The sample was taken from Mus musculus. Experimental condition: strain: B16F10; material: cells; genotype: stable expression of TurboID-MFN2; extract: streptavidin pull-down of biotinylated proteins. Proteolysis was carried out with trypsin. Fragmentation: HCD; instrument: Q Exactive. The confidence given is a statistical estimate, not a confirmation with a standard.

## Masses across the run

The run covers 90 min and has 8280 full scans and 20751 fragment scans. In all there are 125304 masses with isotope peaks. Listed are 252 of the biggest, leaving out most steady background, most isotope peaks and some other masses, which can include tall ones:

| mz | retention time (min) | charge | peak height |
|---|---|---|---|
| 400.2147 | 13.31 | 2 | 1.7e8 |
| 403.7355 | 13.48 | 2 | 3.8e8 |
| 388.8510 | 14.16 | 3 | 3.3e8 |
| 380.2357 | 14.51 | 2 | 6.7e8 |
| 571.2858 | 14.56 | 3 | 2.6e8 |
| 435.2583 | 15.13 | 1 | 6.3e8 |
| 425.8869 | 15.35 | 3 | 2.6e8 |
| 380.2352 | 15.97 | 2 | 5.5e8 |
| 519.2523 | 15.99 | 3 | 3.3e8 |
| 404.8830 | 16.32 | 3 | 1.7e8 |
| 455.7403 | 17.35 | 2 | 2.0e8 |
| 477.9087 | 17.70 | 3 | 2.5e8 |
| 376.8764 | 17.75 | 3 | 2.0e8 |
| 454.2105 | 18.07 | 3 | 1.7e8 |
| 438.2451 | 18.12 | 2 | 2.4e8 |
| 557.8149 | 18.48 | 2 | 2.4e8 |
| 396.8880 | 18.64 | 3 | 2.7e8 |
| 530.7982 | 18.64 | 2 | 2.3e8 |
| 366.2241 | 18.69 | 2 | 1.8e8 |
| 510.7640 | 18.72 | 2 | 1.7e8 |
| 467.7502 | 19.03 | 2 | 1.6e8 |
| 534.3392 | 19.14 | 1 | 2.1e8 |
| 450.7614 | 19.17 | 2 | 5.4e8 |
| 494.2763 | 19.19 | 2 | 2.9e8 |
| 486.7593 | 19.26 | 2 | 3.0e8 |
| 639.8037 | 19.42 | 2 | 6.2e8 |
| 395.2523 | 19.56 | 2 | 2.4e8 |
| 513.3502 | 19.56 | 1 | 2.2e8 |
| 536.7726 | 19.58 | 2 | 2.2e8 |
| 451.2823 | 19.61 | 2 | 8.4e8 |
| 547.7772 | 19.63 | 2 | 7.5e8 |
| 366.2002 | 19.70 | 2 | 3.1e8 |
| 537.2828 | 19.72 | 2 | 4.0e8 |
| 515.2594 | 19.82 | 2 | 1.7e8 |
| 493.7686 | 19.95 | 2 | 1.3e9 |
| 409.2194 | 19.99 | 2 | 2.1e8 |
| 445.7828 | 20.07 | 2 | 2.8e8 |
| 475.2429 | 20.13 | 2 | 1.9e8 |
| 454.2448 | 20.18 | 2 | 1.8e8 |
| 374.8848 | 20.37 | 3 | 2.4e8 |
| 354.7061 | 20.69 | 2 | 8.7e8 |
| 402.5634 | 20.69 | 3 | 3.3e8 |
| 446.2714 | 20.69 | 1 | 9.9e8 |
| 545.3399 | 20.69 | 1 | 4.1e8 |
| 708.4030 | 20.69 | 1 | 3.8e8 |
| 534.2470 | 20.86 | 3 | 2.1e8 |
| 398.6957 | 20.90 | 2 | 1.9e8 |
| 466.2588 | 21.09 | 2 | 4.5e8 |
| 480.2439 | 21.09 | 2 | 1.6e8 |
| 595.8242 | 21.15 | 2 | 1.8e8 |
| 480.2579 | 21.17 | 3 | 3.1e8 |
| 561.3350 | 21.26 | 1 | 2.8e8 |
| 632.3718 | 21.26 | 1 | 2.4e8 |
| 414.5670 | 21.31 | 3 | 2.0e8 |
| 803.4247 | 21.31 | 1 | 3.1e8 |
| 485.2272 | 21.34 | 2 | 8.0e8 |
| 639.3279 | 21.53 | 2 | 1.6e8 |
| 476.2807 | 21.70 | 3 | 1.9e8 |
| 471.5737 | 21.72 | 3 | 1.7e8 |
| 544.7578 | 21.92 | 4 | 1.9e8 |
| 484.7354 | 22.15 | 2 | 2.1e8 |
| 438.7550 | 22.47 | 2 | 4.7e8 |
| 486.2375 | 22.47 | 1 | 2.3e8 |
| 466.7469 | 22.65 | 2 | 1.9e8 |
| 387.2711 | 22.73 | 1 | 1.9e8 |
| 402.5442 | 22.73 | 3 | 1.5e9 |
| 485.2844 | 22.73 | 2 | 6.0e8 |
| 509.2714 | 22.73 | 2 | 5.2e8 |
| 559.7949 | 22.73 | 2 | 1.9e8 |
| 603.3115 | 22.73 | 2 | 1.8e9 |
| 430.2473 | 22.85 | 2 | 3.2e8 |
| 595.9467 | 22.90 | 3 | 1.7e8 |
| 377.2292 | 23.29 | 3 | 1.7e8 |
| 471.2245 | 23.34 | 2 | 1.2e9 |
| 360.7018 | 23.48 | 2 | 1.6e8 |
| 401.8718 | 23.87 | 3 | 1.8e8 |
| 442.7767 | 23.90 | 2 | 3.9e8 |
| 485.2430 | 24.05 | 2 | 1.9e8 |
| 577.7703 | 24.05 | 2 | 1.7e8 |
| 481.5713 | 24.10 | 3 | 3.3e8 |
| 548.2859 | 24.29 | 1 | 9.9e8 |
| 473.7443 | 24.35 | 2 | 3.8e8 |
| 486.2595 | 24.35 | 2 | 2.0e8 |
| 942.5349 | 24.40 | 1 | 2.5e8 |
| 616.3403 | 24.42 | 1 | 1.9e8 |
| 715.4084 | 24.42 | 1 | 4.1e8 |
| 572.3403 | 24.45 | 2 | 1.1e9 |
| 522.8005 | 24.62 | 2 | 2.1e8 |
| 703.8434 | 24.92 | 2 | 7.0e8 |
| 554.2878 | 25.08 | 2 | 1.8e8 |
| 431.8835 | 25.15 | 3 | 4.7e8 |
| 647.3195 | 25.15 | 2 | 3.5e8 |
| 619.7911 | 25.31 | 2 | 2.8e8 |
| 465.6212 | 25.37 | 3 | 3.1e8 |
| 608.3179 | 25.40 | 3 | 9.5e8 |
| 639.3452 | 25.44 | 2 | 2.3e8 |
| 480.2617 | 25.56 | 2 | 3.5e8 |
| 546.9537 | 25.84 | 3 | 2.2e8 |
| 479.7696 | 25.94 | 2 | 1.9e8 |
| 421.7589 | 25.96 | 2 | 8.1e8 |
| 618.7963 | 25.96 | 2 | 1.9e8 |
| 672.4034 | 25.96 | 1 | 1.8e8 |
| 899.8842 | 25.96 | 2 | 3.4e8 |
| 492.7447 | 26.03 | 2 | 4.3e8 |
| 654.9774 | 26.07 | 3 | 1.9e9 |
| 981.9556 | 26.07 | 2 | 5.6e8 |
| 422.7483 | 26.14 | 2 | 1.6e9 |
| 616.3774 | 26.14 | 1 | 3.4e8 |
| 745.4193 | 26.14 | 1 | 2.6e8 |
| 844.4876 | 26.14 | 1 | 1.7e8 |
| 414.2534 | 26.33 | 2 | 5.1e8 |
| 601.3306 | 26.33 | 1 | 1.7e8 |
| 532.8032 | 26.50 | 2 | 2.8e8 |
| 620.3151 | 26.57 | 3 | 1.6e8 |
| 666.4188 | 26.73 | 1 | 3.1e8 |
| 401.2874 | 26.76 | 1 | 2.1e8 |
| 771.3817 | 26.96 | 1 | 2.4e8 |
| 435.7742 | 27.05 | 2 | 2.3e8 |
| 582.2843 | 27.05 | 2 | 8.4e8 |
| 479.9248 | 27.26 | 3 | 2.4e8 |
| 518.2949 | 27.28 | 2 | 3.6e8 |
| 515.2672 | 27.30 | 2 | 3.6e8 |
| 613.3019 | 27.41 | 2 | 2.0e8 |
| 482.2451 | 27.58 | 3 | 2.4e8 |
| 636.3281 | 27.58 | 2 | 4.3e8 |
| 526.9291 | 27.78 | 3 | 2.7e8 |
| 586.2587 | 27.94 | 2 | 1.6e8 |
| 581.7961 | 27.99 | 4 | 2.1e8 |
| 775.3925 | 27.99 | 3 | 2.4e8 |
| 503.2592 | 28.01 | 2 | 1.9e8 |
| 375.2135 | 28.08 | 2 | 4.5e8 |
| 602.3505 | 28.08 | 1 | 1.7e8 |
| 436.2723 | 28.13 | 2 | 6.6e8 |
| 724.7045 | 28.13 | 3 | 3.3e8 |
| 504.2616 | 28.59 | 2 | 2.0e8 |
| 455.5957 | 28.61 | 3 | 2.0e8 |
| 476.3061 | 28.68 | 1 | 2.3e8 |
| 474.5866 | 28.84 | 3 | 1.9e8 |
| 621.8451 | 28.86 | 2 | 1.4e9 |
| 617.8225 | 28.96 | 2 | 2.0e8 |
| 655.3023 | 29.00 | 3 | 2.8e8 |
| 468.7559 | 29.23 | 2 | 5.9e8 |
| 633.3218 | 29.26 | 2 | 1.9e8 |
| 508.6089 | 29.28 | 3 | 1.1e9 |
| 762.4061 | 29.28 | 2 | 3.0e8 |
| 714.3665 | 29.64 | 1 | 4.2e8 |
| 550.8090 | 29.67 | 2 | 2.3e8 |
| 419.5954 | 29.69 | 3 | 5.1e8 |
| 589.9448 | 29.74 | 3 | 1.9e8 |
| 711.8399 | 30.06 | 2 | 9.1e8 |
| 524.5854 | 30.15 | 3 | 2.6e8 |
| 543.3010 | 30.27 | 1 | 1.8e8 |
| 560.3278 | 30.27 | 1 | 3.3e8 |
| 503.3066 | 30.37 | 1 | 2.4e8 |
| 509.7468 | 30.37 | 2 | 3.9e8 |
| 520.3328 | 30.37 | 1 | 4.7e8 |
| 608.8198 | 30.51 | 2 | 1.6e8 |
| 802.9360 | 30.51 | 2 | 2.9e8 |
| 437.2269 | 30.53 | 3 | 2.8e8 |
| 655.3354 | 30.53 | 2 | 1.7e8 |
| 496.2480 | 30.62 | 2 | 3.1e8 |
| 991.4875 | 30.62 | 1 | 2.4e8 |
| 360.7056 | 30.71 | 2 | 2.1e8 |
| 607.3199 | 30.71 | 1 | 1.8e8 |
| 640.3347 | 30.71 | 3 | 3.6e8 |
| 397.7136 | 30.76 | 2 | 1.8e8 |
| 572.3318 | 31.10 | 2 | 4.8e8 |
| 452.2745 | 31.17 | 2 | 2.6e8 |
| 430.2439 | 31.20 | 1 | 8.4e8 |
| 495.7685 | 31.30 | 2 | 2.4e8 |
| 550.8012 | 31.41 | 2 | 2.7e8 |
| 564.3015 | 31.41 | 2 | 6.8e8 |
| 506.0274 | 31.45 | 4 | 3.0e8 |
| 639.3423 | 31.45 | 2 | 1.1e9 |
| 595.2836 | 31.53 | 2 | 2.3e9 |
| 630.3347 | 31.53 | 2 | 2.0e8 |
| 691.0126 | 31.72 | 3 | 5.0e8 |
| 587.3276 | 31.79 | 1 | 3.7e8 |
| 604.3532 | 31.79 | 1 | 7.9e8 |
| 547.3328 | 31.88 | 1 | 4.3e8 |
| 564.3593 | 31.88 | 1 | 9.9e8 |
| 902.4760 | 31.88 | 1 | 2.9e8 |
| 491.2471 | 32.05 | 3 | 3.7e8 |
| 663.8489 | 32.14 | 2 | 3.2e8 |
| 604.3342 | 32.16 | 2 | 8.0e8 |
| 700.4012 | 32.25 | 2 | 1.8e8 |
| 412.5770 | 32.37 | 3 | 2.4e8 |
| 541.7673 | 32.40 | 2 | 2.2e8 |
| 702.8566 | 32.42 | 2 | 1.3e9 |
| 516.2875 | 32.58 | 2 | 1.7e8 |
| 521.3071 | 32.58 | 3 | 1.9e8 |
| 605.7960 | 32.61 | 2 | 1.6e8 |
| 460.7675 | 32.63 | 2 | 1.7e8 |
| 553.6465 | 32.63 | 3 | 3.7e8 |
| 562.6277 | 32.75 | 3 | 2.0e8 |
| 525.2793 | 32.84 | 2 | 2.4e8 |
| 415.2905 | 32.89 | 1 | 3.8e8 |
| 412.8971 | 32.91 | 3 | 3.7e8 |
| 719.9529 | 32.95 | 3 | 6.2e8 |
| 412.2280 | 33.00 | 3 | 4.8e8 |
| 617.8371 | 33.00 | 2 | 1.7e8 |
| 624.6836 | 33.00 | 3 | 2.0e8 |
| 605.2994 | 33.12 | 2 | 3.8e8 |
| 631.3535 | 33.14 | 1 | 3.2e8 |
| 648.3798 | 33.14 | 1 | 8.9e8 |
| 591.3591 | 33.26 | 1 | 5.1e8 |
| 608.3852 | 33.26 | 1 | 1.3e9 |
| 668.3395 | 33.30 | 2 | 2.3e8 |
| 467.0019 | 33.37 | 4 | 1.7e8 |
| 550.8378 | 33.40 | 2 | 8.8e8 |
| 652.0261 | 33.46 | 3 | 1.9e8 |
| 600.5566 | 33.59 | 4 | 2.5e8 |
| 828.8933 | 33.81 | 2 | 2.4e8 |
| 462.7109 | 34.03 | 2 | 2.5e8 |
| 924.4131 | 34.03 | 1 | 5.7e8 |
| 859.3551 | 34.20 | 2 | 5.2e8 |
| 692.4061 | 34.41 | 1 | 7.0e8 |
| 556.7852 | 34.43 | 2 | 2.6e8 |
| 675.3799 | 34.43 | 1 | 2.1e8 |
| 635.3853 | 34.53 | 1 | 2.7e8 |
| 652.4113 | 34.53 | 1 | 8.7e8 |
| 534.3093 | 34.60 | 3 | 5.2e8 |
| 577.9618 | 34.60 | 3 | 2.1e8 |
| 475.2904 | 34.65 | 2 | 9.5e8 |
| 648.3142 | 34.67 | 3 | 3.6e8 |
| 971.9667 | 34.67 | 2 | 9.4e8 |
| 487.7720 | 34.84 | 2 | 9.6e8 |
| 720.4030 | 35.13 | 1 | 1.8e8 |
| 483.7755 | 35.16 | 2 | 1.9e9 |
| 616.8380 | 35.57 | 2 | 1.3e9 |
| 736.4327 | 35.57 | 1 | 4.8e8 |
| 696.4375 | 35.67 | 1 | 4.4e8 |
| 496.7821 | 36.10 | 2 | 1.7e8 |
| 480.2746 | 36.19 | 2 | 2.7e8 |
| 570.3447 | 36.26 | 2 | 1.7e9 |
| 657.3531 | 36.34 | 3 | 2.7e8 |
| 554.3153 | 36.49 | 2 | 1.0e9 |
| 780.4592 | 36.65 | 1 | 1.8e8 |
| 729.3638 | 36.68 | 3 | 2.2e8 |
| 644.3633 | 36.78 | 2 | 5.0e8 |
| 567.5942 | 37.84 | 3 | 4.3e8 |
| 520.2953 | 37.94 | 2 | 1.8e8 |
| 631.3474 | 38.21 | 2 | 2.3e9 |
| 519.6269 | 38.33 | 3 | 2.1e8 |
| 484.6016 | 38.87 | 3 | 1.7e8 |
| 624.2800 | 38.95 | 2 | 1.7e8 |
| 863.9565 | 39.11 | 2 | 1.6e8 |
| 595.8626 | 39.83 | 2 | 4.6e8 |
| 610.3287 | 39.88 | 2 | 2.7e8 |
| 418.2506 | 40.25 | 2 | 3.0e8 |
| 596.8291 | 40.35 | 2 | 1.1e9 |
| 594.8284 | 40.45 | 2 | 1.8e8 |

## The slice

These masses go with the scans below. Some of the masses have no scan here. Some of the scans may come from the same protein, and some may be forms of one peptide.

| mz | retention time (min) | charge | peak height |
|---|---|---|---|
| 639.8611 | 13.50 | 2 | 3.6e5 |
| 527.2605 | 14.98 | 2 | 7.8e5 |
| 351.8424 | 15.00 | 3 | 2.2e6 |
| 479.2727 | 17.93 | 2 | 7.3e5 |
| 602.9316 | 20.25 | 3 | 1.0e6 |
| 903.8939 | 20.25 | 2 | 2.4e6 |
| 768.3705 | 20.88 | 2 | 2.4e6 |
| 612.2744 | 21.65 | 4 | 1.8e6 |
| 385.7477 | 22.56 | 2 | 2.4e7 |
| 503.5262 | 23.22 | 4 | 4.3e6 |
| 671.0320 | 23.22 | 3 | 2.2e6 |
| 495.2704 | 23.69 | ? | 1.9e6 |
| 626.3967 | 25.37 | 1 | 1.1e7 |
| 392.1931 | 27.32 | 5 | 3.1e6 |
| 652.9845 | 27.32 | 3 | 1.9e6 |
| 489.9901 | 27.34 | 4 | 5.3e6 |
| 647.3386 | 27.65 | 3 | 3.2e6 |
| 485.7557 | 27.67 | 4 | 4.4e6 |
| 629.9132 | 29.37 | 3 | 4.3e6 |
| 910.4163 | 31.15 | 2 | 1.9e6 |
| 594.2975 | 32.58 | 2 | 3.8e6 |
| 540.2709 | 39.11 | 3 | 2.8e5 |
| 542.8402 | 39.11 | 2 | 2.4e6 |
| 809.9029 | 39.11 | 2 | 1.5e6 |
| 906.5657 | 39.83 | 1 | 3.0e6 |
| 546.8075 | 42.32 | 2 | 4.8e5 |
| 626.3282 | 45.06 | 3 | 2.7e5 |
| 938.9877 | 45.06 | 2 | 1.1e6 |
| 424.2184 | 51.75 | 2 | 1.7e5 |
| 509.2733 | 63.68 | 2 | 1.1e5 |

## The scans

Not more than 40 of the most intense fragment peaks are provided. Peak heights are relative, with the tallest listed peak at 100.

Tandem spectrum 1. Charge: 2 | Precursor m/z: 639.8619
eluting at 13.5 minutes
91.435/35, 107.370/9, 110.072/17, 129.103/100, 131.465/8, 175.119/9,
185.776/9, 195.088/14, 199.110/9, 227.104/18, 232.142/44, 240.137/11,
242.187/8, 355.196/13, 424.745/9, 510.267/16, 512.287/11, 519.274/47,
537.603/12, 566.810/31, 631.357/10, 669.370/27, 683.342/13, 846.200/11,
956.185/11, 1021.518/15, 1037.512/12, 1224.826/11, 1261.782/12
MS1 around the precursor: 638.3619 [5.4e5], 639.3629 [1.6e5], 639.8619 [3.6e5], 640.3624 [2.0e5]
ID: KGIFWKTWGR
Assignment confidence: low
Other possibilities: none found
Fragment annotation: 175.119 y1 | 232.142 y2 | 519.274 y4 | 566.810 y9-H2O++ | 631.357 precursor-NH3++

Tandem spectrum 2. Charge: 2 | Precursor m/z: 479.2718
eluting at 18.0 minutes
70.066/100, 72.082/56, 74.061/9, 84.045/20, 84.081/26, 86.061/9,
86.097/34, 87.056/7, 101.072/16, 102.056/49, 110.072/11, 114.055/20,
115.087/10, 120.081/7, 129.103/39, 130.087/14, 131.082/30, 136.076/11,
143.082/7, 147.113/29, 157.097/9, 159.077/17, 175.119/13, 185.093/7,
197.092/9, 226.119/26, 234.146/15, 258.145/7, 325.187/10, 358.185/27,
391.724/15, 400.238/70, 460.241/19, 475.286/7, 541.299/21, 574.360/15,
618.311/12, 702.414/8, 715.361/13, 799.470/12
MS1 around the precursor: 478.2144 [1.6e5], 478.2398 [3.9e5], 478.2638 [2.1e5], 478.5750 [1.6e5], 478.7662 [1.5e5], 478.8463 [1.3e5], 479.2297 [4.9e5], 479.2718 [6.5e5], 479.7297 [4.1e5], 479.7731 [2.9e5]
ID: SAPQVTVQK
Assignment confidence: high
Other possibilities: none found
Fragment annotation: 70.066 Imm-P | 72.082 Imm-V | 74.061 Imm-T | 84.045 Imm-Q-NH3 | 84.081 Imm-K-NH3 | 101.072 Imm-Q | 129.103 y1-H2O | 130.087 y1-NH3 | 131.082 a2 | 147.113 y1 | 159.077 b2 | 226.119 internal PQ | 258.145 y2-NH3 | 325.187 internal PQV | 391.724 y7-NH3++ | 400.238 y7++ | 475.286 y4 | 574.360 y5 | 702.414 y6 | 799.470 y7

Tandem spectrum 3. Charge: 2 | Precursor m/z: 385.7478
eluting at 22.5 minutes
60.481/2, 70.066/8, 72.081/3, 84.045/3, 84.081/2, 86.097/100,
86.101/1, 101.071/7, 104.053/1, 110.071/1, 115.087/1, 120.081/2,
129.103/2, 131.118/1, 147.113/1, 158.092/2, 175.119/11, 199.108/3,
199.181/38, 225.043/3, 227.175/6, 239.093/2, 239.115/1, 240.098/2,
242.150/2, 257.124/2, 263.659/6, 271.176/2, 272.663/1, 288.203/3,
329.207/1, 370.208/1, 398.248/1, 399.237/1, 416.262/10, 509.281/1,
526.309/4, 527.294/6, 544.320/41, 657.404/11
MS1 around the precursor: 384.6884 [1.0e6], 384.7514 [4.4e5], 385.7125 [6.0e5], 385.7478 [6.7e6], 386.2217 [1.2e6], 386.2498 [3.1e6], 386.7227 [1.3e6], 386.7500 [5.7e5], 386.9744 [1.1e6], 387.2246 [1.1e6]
ID: LLQVAAR
Assignment confidence: low
Other possibilities: none found
Fragment annotation: 72.081 Imm-V | 84.045 Imm-Q-NH3 | 86.097 Imm-L/I | 101.071 Imm-Q | 158.092 y1-NH3 | 175.119 y1 | 199.181 a2 | 227.175 b2 | 242.150 internal LQ | 272.663 y5++ | 329.207 y6++ | 370.208 internal QVAA | 398.248 y4-H2O | 399.237 y4-NH3 | 416.262 y4 | 527.294 y5-NH3 | 544.320 y5 | 657.404 y6

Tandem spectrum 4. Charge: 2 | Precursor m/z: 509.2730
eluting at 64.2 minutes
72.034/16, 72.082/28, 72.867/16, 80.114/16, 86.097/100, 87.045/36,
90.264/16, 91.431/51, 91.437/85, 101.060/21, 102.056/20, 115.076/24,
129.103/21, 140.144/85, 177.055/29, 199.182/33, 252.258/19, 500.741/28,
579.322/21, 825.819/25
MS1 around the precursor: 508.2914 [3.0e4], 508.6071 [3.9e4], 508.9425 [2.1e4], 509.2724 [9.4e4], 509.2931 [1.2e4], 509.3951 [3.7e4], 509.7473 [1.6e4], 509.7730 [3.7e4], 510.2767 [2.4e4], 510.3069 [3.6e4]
ID: not identified

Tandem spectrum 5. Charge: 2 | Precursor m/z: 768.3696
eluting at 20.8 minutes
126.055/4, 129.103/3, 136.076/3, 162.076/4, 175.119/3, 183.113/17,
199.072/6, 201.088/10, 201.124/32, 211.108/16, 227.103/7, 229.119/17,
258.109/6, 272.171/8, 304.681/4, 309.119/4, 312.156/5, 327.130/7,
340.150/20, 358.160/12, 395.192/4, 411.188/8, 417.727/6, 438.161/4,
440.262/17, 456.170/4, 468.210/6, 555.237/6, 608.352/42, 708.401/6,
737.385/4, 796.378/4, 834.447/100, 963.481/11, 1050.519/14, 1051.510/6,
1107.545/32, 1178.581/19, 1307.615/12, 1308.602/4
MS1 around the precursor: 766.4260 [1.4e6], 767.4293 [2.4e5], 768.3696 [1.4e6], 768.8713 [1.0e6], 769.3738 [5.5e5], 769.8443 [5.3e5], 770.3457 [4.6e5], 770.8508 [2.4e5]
ID: EVEAGSEPEPAPAPR
Assignment confidence: high
Other possibilities: none found
Fragment annotation: 175.119 y1 | 201.088 internal EA | 201.124 a2 | 211.108 b2-H2O | 227.103 internal EP | 229.119 b2 | 258.109 internal EAG | 272.171 y2 | 340.150 b3-H2O | 358.160 b3 | 395.192 internal PEPA | 411.188 b4-H2O | 417.727 y8++ | 440.262 y4 | 468.210 b5-H2O | 555.237 b6-H2O | 608.352 y6 | 737.385 y7 | 834.447 y8 | 963.481 y9 | 1050.519 y10 | 1107.545 y11 | 1178.581 y12 | 1307.615 y13

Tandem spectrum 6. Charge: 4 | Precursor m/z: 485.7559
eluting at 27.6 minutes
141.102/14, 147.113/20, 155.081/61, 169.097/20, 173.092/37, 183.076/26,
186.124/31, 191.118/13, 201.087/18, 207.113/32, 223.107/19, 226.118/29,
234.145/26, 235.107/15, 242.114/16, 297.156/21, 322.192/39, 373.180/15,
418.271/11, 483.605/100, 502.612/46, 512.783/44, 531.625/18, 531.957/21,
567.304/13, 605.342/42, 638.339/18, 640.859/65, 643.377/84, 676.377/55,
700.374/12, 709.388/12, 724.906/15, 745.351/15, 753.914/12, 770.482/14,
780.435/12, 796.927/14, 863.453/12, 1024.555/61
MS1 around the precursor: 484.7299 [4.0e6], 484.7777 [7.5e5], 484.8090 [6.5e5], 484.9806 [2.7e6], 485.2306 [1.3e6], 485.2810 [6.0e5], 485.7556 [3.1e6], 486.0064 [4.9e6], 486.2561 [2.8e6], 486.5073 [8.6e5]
ID: EAFSGPAAGKPFHPQALSK
Assignment confidence: high
Other possibilities: none found
Fragment annotation: 141.102 internal PA-CO | 147.113 y1 | 155.081 internal GP | 169.097 internal PA | 173.092 a2 | 183.076 b2-H2O | 186.124 internal GK | 201.087 b2 | 207.113 internal FS-CO | 226.118 internal PQ | 234.145 y2 | 235.107 internal FS | 242.114 internal SGP | 297.156 internal PQA | 322.192 y6++ | 483.605 y14+++ | 502.612 y15+++ | 512.783 y9++ | 531.625 y16+++ | 531.957 y16+++ M+1 | 605.342 y11++ | 640.859 y12++ | 643.377 y6 | 676.377 y13++ | 724.906 y14++ | 780.435 y7 | 796.927 y16++ | 1024.555 y9

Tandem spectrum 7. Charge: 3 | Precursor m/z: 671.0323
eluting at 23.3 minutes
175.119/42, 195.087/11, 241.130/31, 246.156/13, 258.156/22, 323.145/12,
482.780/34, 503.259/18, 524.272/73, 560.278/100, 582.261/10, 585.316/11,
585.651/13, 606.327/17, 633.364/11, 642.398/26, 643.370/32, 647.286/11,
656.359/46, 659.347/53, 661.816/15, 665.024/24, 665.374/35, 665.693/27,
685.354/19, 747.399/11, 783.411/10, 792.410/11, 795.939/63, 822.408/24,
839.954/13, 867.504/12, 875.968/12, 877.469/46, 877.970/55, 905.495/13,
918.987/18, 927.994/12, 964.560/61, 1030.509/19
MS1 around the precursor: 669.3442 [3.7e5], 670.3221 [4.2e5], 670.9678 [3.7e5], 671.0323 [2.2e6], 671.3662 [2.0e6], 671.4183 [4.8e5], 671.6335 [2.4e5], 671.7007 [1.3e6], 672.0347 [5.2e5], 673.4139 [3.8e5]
ID: TRYPTQSGRPPQPVLASR
Assignment confidence: high
Other possibilities: none found
Fragment annotation: 175.119 y1 | 241.130 b2-NH3 | 258.156 b2 | 482.780 y9++ | 524.272 b9++ | 585.316 y16+++ | 585.651 y16+++ M+1 | 642.398 y6 | 665.024 precursor-H2O+++ | 685.354 b12++ | 783.411 b14++ | 795.939 y15++ | 839.954 b15++ | 867.504 y8 | 877.469 y16++ | 877.970 y16++ M+1 | 918.987 b17++ | 964.560 y9 | 1030.509 b9-NH3

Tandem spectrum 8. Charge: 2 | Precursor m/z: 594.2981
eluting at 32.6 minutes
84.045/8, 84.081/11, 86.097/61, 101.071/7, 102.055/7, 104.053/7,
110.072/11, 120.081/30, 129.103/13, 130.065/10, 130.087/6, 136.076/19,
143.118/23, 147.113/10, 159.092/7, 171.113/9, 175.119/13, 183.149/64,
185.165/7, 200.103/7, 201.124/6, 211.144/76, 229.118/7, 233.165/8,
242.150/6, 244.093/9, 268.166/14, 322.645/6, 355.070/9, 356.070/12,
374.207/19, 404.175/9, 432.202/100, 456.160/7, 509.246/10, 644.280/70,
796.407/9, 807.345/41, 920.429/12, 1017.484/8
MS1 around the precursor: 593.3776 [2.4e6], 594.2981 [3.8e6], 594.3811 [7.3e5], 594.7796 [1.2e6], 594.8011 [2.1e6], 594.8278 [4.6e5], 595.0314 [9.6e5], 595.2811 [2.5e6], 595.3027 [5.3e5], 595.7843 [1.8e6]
ID: GLPLYPDPC[+57.0215]R
Assignment confidence: high
Other possibilities: none found
Fragment annotation: 86.097 Imm-L/I | 136.076 Imm-Y | 143.118 a2 | 171.113 b2 | 175.119 y1 | 183.149 internal LP-CO | 211.144 internal LP | 268.166 b3 | 322.645 y5++ | 374.207 internal PLY | 404.175 y6++ | 432.202 y3 | 509.246 y8++ | 644.280 y5 | 807.345 y6 | 920.429 y7 | 1017.484 y8

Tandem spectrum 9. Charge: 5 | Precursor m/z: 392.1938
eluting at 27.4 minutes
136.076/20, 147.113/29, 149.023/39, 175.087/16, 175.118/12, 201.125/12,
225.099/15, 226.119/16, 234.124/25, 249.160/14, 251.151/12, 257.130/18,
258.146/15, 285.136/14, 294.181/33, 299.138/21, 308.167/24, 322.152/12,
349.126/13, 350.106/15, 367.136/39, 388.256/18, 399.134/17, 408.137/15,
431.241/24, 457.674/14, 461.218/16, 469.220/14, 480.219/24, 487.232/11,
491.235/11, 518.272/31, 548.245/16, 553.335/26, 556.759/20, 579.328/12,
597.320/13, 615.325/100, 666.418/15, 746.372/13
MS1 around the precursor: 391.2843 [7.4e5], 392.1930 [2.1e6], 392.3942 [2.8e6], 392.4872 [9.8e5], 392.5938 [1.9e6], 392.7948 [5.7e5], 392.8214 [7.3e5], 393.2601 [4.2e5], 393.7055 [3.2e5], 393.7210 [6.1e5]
ID: VDNHLFNKENMPSHFK
Assignment confidence: fairly high
Other possibilities: none found
Fragment annotation: 147.113 y1 | 294.181 y2 | 308.167 y5++ | 322.152 internal PSH | 367.136 internal DNH | 431.241 y3 | 469.220 internal PSHF | 480.219 internal DNHL | 518.272 y4 | 597.320 y5-H2O | 615.325 y5 | 746.372 y6

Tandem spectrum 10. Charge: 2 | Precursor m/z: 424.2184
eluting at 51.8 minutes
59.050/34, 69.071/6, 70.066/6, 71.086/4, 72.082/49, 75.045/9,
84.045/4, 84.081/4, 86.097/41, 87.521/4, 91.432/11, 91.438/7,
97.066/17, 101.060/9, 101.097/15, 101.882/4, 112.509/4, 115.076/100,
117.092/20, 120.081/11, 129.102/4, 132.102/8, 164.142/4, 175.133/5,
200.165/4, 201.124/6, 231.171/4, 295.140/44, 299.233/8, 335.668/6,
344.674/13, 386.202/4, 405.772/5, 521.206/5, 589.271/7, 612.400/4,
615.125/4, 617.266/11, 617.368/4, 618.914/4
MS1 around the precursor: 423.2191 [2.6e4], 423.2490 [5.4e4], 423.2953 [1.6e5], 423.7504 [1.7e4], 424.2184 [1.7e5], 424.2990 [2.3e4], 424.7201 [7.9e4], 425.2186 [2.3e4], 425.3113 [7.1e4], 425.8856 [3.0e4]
ID: [-17.0265]-QRFSDVL
Assignment confidence: medium
Other possibilities: none found
Fragment annotation: 72.082 Imm-V | 84.045 a1 | 86.097 Imm-L/I | 120.081 Imm-F | 132.102 y1 | 231.171 y2 | 589.271 a5 | 617.266 b5

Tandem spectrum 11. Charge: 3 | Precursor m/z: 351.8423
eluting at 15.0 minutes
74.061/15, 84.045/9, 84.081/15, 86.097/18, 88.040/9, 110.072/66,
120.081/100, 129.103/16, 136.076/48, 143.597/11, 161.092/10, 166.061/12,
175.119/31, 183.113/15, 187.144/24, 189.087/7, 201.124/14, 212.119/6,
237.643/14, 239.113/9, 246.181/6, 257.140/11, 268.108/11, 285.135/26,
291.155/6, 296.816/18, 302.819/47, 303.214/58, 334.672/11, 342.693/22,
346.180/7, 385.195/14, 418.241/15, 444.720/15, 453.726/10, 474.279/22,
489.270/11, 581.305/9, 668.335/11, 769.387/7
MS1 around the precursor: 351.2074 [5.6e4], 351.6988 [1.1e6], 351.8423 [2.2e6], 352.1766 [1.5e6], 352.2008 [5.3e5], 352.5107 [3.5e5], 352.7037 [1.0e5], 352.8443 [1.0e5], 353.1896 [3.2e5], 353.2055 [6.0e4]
ID: FHTSYDKR
Assignment confidence: high
Other possibilities: none found
Fragment annotation: 74.061 Imm-T | 84.081 Imm-K-NH3 | 88.040 Imm-D | 110.072 Imm-H | 120.081 Imm-F | 136.076 Imm-Y | 143.597 y2-NH3++ | 161.092 internal TS-CO | 175.119 y1 | 189.087 internal TS | 239.113 internal HT | 257.140 a2 | 285.135 b2 | 291.155 y4++ | 302.819 y7+++ | 303.214 y2 | 334.672 y5++ | 385.195 y6++ | 418.241 y3 | 444.720 y7-H2O++ | 453.726 y7++ | 581.305 y4 | 668.335 y5 | 769.387 y6

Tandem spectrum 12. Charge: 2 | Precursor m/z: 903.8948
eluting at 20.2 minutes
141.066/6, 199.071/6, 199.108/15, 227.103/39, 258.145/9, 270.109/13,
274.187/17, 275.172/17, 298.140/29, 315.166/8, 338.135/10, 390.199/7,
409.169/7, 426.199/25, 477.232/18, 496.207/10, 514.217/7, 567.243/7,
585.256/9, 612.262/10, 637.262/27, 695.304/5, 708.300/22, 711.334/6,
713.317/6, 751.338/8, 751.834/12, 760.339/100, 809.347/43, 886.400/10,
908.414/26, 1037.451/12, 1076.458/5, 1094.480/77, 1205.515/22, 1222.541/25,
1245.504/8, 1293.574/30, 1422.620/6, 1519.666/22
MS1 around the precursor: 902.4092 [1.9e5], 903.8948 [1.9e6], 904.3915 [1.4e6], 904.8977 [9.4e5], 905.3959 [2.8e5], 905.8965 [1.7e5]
ID: ASEPEAQGEVTAC[+57.0215]SDQK
Assignment confidence: high
Other possibilities: none found
Fragment annotation: 141.066 b2-H2O | 199.108 internal EP-CO | 227.103 internal EP | 258.145 y2-NH3 | 270.109 b3-H2O | 275.172 y2 | 298.140 internal PEA | 390.199 y3 | 426.199 internal PEAQ | 477.232 y4 | 496.207 b5-H2O | 514.217 b5 | 567.243 b6-H2O | 585.256 b6 | 612.262 internal PEAQGE | 637.262 y5 | 695.304 b7-H2O | 708.300 y6 | 713.317 b7 | 751.338 y14-H2O++ | 751.834 y14-NH3++ | 760.339 y14++ | 809.347 y7 | 908.414 y8 | 1037.451 y9 | 1094.480 y10 | 1205.515 y11-NH3 | 1222.541 y11 | 1293.574 y12 | 1422.620 y13 | 1519.666 y14

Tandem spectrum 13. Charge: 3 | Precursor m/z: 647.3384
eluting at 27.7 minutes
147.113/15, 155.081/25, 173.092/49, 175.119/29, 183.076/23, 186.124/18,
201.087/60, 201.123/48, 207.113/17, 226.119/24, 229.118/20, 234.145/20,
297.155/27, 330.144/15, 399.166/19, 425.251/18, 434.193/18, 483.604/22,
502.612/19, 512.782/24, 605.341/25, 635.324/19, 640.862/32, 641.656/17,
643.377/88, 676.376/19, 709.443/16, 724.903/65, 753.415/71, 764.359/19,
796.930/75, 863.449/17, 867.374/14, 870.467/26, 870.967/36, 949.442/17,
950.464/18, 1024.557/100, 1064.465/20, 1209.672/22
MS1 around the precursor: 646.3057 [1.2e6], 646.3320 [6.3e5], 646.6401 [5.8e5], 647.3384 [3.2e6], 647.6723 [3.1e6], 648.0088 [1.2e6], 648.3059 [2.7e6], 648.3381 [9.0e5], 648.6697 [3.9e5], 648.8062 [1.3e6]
The same neutral mass as scan 6, at another charge and at about the same time. The peaks in common include that scan's y6, y9, y9++, y11++, y12++, y13++, y14++ and y16++.
ID: EAFSGPAAGKPFHPQALSK
Assignment confidence: high
Other possibilities: none found
Fragment annotation: 147.113 y1 | 155.081 internal GP | 173.092 a2 | 183.076 b2-H2O | 186.124 internal GK | 201.087 b2 | 201.123 y4-NH3++ | 226.119 internal PQ | 234.145 y2 | 297.155 internal PQA | 330.144 b3-H2O | 425.251 internal PAAGK | 512.782 y9++ | 605.341 y11++ | 640.862 y12++ | 643.377 y6 | 676.376 y13++ | 724.903 y14++ | 753.415 y15++ | 796.930 y16++ | 870.467 y17++ | 870.967 y17++ M+1 | 1024.557 y9 | 1209.672 y11

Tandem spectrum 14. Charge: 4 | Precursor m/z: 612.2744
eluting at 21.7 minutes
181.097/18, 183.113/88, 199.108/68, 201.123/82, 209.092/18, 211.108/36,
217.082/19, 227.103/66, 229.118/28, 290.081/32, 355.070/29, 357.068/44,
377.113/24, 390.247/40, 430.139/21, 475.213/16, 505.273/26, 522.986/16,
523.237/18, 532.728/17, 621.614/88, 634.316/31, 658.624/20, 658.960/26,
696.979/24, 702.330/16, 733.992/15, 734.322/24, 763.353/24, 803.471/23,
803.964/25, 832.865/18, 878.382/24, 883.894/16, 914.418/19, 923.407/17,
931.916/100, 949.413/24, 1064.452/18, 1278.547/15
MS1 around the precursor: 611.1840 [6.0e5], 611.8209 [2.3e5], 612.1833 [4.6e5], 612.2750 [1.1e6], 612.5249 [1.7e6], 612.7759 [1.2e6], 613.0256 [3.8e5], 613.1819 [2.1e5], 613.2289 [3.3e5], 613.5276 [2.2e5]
ID: EVEPEPTEEKDVDADEEDSRK
Assignment confidence: high
Other possibilities: none found
Fragment annotation: 181.097 internal PT-H2O | 199.108 internal PT | 201.123 a2 | 209.092 internal EP-H2O | 211.108 b2-H2O | 227.103 internal EP | 229.118 b2 | 390.247 y3 | 475.213 y8++ | 505.273 y4 | 522.986 y18++++ | 523.237 y18++++ M+1 | 532.728 y9++ | 621.614 y16+++ | 634.316 y5 | 696.979 y18+++ | 763.353 y6 | 832.865 y14++ | 878.382 y7 | 923.407 y16-NH3++ | 931.916 y16++ | 949.413 y8 | 1064.452 y9 | 1278.547 y11

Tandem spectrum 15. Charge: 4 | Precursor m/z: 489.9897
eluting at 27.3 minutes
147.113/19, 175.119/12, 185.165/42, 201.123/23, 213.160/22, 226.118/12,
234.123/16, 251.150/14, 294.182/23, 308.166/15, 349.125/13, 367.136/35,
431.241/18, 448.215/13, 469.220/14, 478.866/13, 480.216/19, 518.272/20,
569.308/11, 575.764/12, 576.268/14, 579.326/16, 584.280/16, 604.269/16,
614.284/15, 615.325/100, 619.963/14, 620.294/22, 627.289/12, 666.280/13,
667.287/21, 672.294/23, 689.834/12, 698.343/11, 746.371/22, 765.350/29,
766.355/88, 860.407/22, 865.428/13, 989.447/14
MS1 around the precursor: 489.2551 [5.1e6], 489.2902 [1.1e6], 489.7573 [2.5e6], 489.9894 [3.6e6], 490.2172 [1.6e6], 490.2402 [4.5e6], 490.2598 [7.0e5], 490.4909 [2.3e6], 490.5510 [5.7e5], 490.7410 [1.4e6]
The same neutral mass as scan 9, at another charge and at about the same time. Shared peaks include that scan's y1, y2, y3, y4, y5, y5++ and y6.
ID: VDNHLFNKENMPSHFK
Assignment confidence: high
Other possibilities: none found
Fragment annotation: 147.113 y1 | 294.182 y2 | 308.166 y5++ | 367.136 internal DNH | 431.241 y3 | 448.215 b11+++ | 469.220 internal PSHF | 518.272 y4 | 615.325 y5 | 619.963 y15+++ | 620.294 y15+++ M+1 | 689.834 y11++ | 746.371 y6 | 860.407 y7 | 989.447 y8

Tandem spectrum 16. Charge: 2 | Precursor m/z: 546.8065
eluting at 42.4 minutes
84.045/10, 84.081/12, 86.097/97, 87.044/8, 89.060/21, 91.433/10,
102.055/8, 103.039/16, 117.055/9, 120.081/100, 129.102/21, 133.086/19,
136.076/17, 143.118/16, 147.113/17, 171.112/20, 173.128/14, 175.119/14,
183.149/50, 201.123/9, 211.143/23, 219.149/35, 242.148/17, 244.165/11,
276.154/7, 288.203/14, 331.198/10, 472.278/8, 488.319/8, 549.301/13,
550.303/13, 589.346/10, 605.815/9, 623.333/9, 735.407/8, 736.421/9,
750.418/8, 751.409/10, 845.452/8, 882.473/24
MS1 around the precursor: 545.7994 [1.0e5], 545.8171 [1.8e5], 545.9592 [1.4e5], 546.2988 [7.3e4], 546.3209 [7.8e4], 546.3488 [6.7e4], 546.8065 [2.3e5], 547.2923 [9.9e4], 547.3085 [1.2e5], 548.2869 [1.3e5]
ID: PLFGSIFSPK
Assignment confidence: high
Other possibilities: none found
Fragment annotation: 84.081 Imm-K-NH3 | 86.097 Imm-L/I | 120.081 Imm-F | 129.102 y1-H2O | 147.113 y1 | 173.128 internal SI-CO | 183.149 a2 | 201.123 internal SI | 211.143 b2 | 244.165 y2 | 331.198 y3 | 735.407 y7 | 882.473 y8

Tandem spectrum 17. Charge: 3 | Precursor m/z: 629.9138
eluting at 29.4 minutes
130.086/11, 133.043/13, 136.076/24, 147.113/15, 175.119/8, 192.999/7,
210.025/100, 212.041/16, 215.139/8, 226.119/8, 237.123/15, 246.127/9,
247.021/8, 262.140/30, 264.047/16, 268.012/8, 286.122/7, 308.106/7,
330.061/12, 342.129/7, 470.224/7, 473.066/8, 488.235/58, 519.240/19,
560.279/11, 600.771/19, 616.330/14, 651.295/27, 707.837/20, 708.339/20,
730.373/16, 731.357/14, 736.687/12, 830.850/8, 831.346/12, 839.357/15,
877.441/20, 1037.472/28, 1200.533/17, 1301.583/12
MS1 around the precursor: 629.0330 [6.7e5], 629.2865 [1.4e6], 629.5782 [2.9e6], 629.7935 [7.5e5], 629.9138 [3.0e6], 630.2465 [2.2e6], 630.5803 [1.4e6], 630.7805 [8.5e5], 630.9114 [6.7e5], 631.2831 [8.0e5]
ID: not identified

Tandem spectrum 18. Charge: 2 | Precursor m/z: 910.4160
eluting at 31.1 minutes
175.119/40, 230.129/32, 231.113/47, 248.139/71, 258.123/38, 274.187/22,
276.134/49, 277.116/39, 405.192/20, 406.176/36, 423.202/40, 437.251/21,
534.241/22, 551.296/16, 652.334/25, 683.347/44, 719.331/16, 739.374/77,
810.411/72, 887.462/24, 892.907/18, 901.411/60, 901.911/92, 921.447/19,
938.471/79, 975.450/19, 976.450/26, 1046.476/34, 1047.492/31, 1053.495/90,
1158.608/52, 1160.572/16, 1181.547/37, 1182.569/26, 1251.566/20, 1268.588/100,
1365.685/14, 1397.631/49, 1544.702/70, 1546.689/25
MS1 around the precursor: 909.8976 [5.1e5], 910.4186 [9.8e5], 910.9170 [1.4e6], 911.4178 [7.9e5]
ID: QFFESQDQASTNYVR
Assignment confidence: high
Other possibilities: none found
Fragment annotation: 175.119 y1 | 248.139 a2 | 258.123 b2-H2O | 274.187 y2 | 276.134 b2 | 277.116 internal FE | 405.192 b3-H2O | 406.176 b3-NH3 | 423.202 b3 | 437.251 y3 | 534.241 b4-H2O | 551.296 y4 | 739.374 y6 | 810.411 y7 | 901.411 precursor-H2O++ | 901.911 precursor-NH3++ | 921.447 y8-NH3 | 938.471 y8 | 1053.495 y9 | 1181.547 y10 | 1251.566 y11-NH3 | 1268.588 y11 | 1397.631 y12 | 1544.702 y13

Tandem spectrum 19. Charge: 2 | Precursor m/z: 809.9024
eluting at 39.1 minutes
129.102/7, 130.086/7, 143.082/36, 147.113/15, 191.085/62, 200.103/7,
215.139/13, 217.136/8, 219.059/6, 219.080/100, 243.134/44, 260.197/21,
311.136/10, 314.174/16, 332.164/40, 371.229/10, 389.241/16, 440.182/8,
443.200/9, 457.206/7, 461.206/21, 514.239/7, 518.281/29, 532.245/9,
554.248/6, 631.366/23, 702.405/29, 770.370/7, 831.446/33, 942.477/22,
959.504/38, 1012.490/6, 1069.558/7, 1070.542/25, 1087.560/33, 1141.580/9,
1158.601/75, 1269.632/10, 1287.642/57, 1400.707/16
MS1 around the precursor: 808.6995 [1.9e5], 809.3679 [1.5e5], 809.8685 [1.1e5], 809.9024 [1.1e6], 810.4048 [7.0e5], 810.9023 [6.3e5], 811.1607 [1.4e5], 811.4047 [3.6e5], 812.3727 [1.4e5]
ID: SMLEAQQEALEELK
Assignment confidence: high
Other possibilities: none found
Fragment annotation: 129.102 y1-H2O | 130.086 y1-NH3 | 147.113 y1 | 191.085 a2 | 200.103 internal AQ | 215.139 internal LE-CO | 219.080 b2 | 243.134 internal LE | 260.197 y2 | 332.164 b3 | 371.229 y3-H2O | 389.241 y3 | 443.200 b4-H2O | 457.206 internal EAQQ | 461.206 b4 | 518.281 y4 | 532.245 b5 | 631.366 y5 | 702.405 y6 | 831.446 y7 | 942.477 y8-NH3 | 959.504 y8 | 1069.558 y9-H2O | 1070.542 y9-NH3 | 1087.560 y9 | 1141.580 y10-NH3 | 1158.601 y10 | 1269.632 y11-H2O | 1287.642 y11

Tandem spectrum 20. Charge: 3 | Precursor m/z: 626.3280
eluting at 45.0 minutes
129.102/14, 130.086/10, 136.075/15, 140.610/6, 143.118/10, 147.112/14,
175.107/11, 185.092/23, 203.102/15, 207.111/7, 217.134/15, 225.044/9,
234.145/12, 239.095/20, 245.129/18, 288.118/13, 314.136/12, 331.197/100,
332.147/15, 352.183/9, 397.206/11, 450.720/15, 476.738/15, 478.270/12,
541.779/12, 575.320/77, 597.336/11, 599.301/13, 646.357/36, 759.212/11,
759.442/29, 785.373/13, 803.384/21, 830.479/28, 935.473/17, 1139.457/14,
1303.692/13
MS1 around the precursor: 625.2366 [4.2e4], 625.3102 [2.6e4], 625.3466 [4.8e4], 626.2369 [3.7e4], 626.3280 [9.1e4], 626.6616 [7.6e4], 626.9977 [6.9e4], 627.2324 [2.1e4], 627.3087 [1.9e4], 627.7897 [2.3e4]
ID: TTELATADPFALAPFPSK
Assignment confidence: high
Other possibilities: none found
Fragment annotation: 129.102 y1-H2O | 130.086 y1-NH3 | 147.112 y1 | 175.107 a2 | 185.092 b2-H2O | 203.102 b2 | 217.134 internal PF-CO | 234.145 y2 | 245.129 internal PF | 288.118 internal TAD | 314.136 b3-H2O | 331.197 y3 | 332.147 b3 | 478.270 y4 | 575.320 y5 | 597.336 internal PFALAP | 599.301 b6-H2O | 646.357 y6 | 759.442 y7 | 785.373 b8-H2O | 803.384 b8 | 830.479 y8

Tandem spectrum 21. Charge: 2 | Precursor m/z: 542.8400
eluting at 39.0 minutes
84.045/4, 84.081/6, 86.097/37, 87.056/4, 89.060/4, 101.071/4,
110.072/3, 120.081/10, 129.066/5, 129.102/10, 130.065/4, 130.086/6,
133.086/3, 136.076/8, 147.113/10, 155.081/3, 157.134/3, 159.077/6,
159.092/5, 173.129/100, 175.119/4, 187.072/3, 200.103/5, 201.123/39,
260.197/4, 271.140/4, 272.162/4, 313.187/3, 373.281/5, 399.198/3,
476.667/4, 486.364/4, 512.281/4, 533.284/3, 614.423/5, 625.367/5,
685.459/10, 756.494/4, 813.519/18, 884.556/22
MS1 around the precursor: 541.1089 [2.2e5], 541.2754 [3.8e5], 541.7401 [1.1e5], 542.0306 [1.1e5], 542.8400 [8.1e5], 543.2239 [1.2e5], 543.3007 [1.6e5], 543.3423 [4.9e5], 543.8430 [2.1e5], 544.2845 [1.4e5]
ID: SLAGAAQILLK
Assignment confidence: high
Other possibilities: none found
Fragment annotation: 84.045 Imm-Q-NH3 | 84.081 Imm-K-NH3 | 86.097 Imm-L/I | 101.071 Imm-Q | 129.066 internal AG | 129.102 y1-H2O | 130.086 y1-NH3 | 147.113 y1 | 173.129 a2 | 200.103 internal AQ | 201.123 b2 | 260.197 y2 | 271.140 internal AAQ | 272.162 b3 | 313.187 internal AQI | 373.281 y3 | 486.364 y4 | 614.423 y5 | 685.459 y6 | 756.494 y7 | 813.519 y8 | 884.556 y9

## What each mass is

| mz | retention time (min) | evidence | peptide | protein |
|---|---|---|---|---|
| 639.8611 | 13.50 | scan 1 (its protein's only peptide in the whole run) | KGIFWKTWGR (only a guess) | Angptl4, if the peptide is right (rests on one peptide) |
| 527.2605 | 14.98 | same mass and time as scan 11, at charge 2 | FHTSYDKR | Pip4k2a |
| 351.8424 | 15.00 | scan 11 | FHTSYDKR | Pip4k2a |
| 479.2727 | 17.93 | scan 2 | SAPQVTVQK | Rnf135 |
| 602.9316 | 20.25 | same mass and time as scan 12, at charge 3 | ASEPEAQGEVTAC[+57.0215]SDQK | Ddx24 |
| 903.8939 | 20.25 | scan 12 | ASEPEAQGEVTAC[+57.0215]SDQK | Ddx24 |
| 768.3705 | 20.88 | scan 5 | EVEAGSEPEPAPAPR | Rnf135 |
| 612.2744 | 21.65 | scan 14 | EVEPEPTEEKDVDADEEDSRK | Eif2s2 |
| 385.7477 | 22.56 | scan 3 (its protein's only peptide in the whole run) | LLQVAAR (uncertain) | Gcc1, if the peptide is right (rests on one peptide) |
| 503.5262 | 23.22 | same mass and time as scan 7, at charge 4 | TRYPTQSGRPPQPVLASR | Ddx24 |
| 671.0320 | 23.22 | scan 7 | TRYPTQSGRPPQPVLASR | Ddx24 |
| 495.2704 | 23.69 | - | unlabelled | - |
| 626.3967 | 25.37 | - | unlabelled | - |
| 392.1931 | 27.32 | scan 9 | VDNHLFNKENMPSHFK | Pip4k2a |
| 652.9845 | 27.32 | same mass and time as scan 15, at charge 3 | VDNHLFNKENMPSHFK | Pip4k2a |
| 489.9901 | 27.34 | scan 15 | VDNHLFNKENMPSHFK | Pip4k2a |
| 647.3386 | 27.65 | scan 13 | EAFSGPAAGKPFHPQALSK | Uncharacterized protein FLJ45252 homolog (Q6PIU9) |
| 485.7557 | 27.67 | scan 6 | EAFSGPAAGKPFHPQALSK | Uncharacterized protein FLJ45252 homolog (Q6PIU9) |
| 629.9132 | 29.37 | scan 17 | unlabelled | - |
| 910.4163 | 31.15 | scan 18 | QFFESQDQASTNYVR | Fam111a |
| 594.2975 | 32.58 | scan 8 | GLPLYPDPC[+57.0215]R | Uncharacterized protein FLJ45252 homolog (Q6PIU9) |
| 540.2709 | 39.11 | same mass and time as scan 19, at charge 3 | SMLEAQQEALEELK | Mrpl40 |
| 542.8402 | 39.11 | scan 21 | SLAGAAQILLK | Med17 |
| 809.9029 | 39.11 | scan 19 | SMLEAQQEALEELK | Mrpl40 |
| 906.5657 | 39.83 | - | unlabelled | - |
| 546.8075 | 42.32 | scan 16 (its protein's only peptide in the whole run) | PLFGSIFSPK | Cby1 (rests on one peptide) |
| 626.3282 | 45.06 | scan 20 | TTELATADPFALAPFPSK | Uncharacterized protein FLJ45252 homolog (Q6PIU9) |
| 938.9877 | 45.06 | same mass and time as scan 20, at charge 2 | TTELATADPFALAPFPSK | Uncharacterized protein FLJ45252 homolog (Q6PIU9) |
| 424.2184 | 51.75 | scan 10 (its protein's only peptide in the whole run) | [-17.0265]-QRFSDVL (uncertain) | Golm2, if the peptide is right (rests on one peptide) |
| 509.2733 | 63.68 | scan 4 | unlabelled | - |

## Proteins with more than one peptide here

- Scans 2 and 5: 2 peptides of E3 ubiquitin-protein ligase RNF135 (Rnf135, Q9CWS1). These scans cover residues 95-118 of its 417 residues.
- Scans 6, 8, 13 and 20: 3 peptides of Uncharacterized protein FLJ45252 homolog (Q6PIU9). These scans cover residues 5-14, 268-286 and 331-348 of its 354 residues.
- Scans 7 and 12: 2 peptides of ATP-dependent RNA helicase DDX24 (Ddx24, Q9ESV0). These scans cover residues 122-138 and 807-824 of its 857 residues.
- Scans 9, 11 and 15: 2 peptides of Phosphatidylinositol 5-phosphate 4-kinase type-2 alpha (Pip4k2a, O70172). These scans cover residues 74-89 and 134-141 of its 405 residues.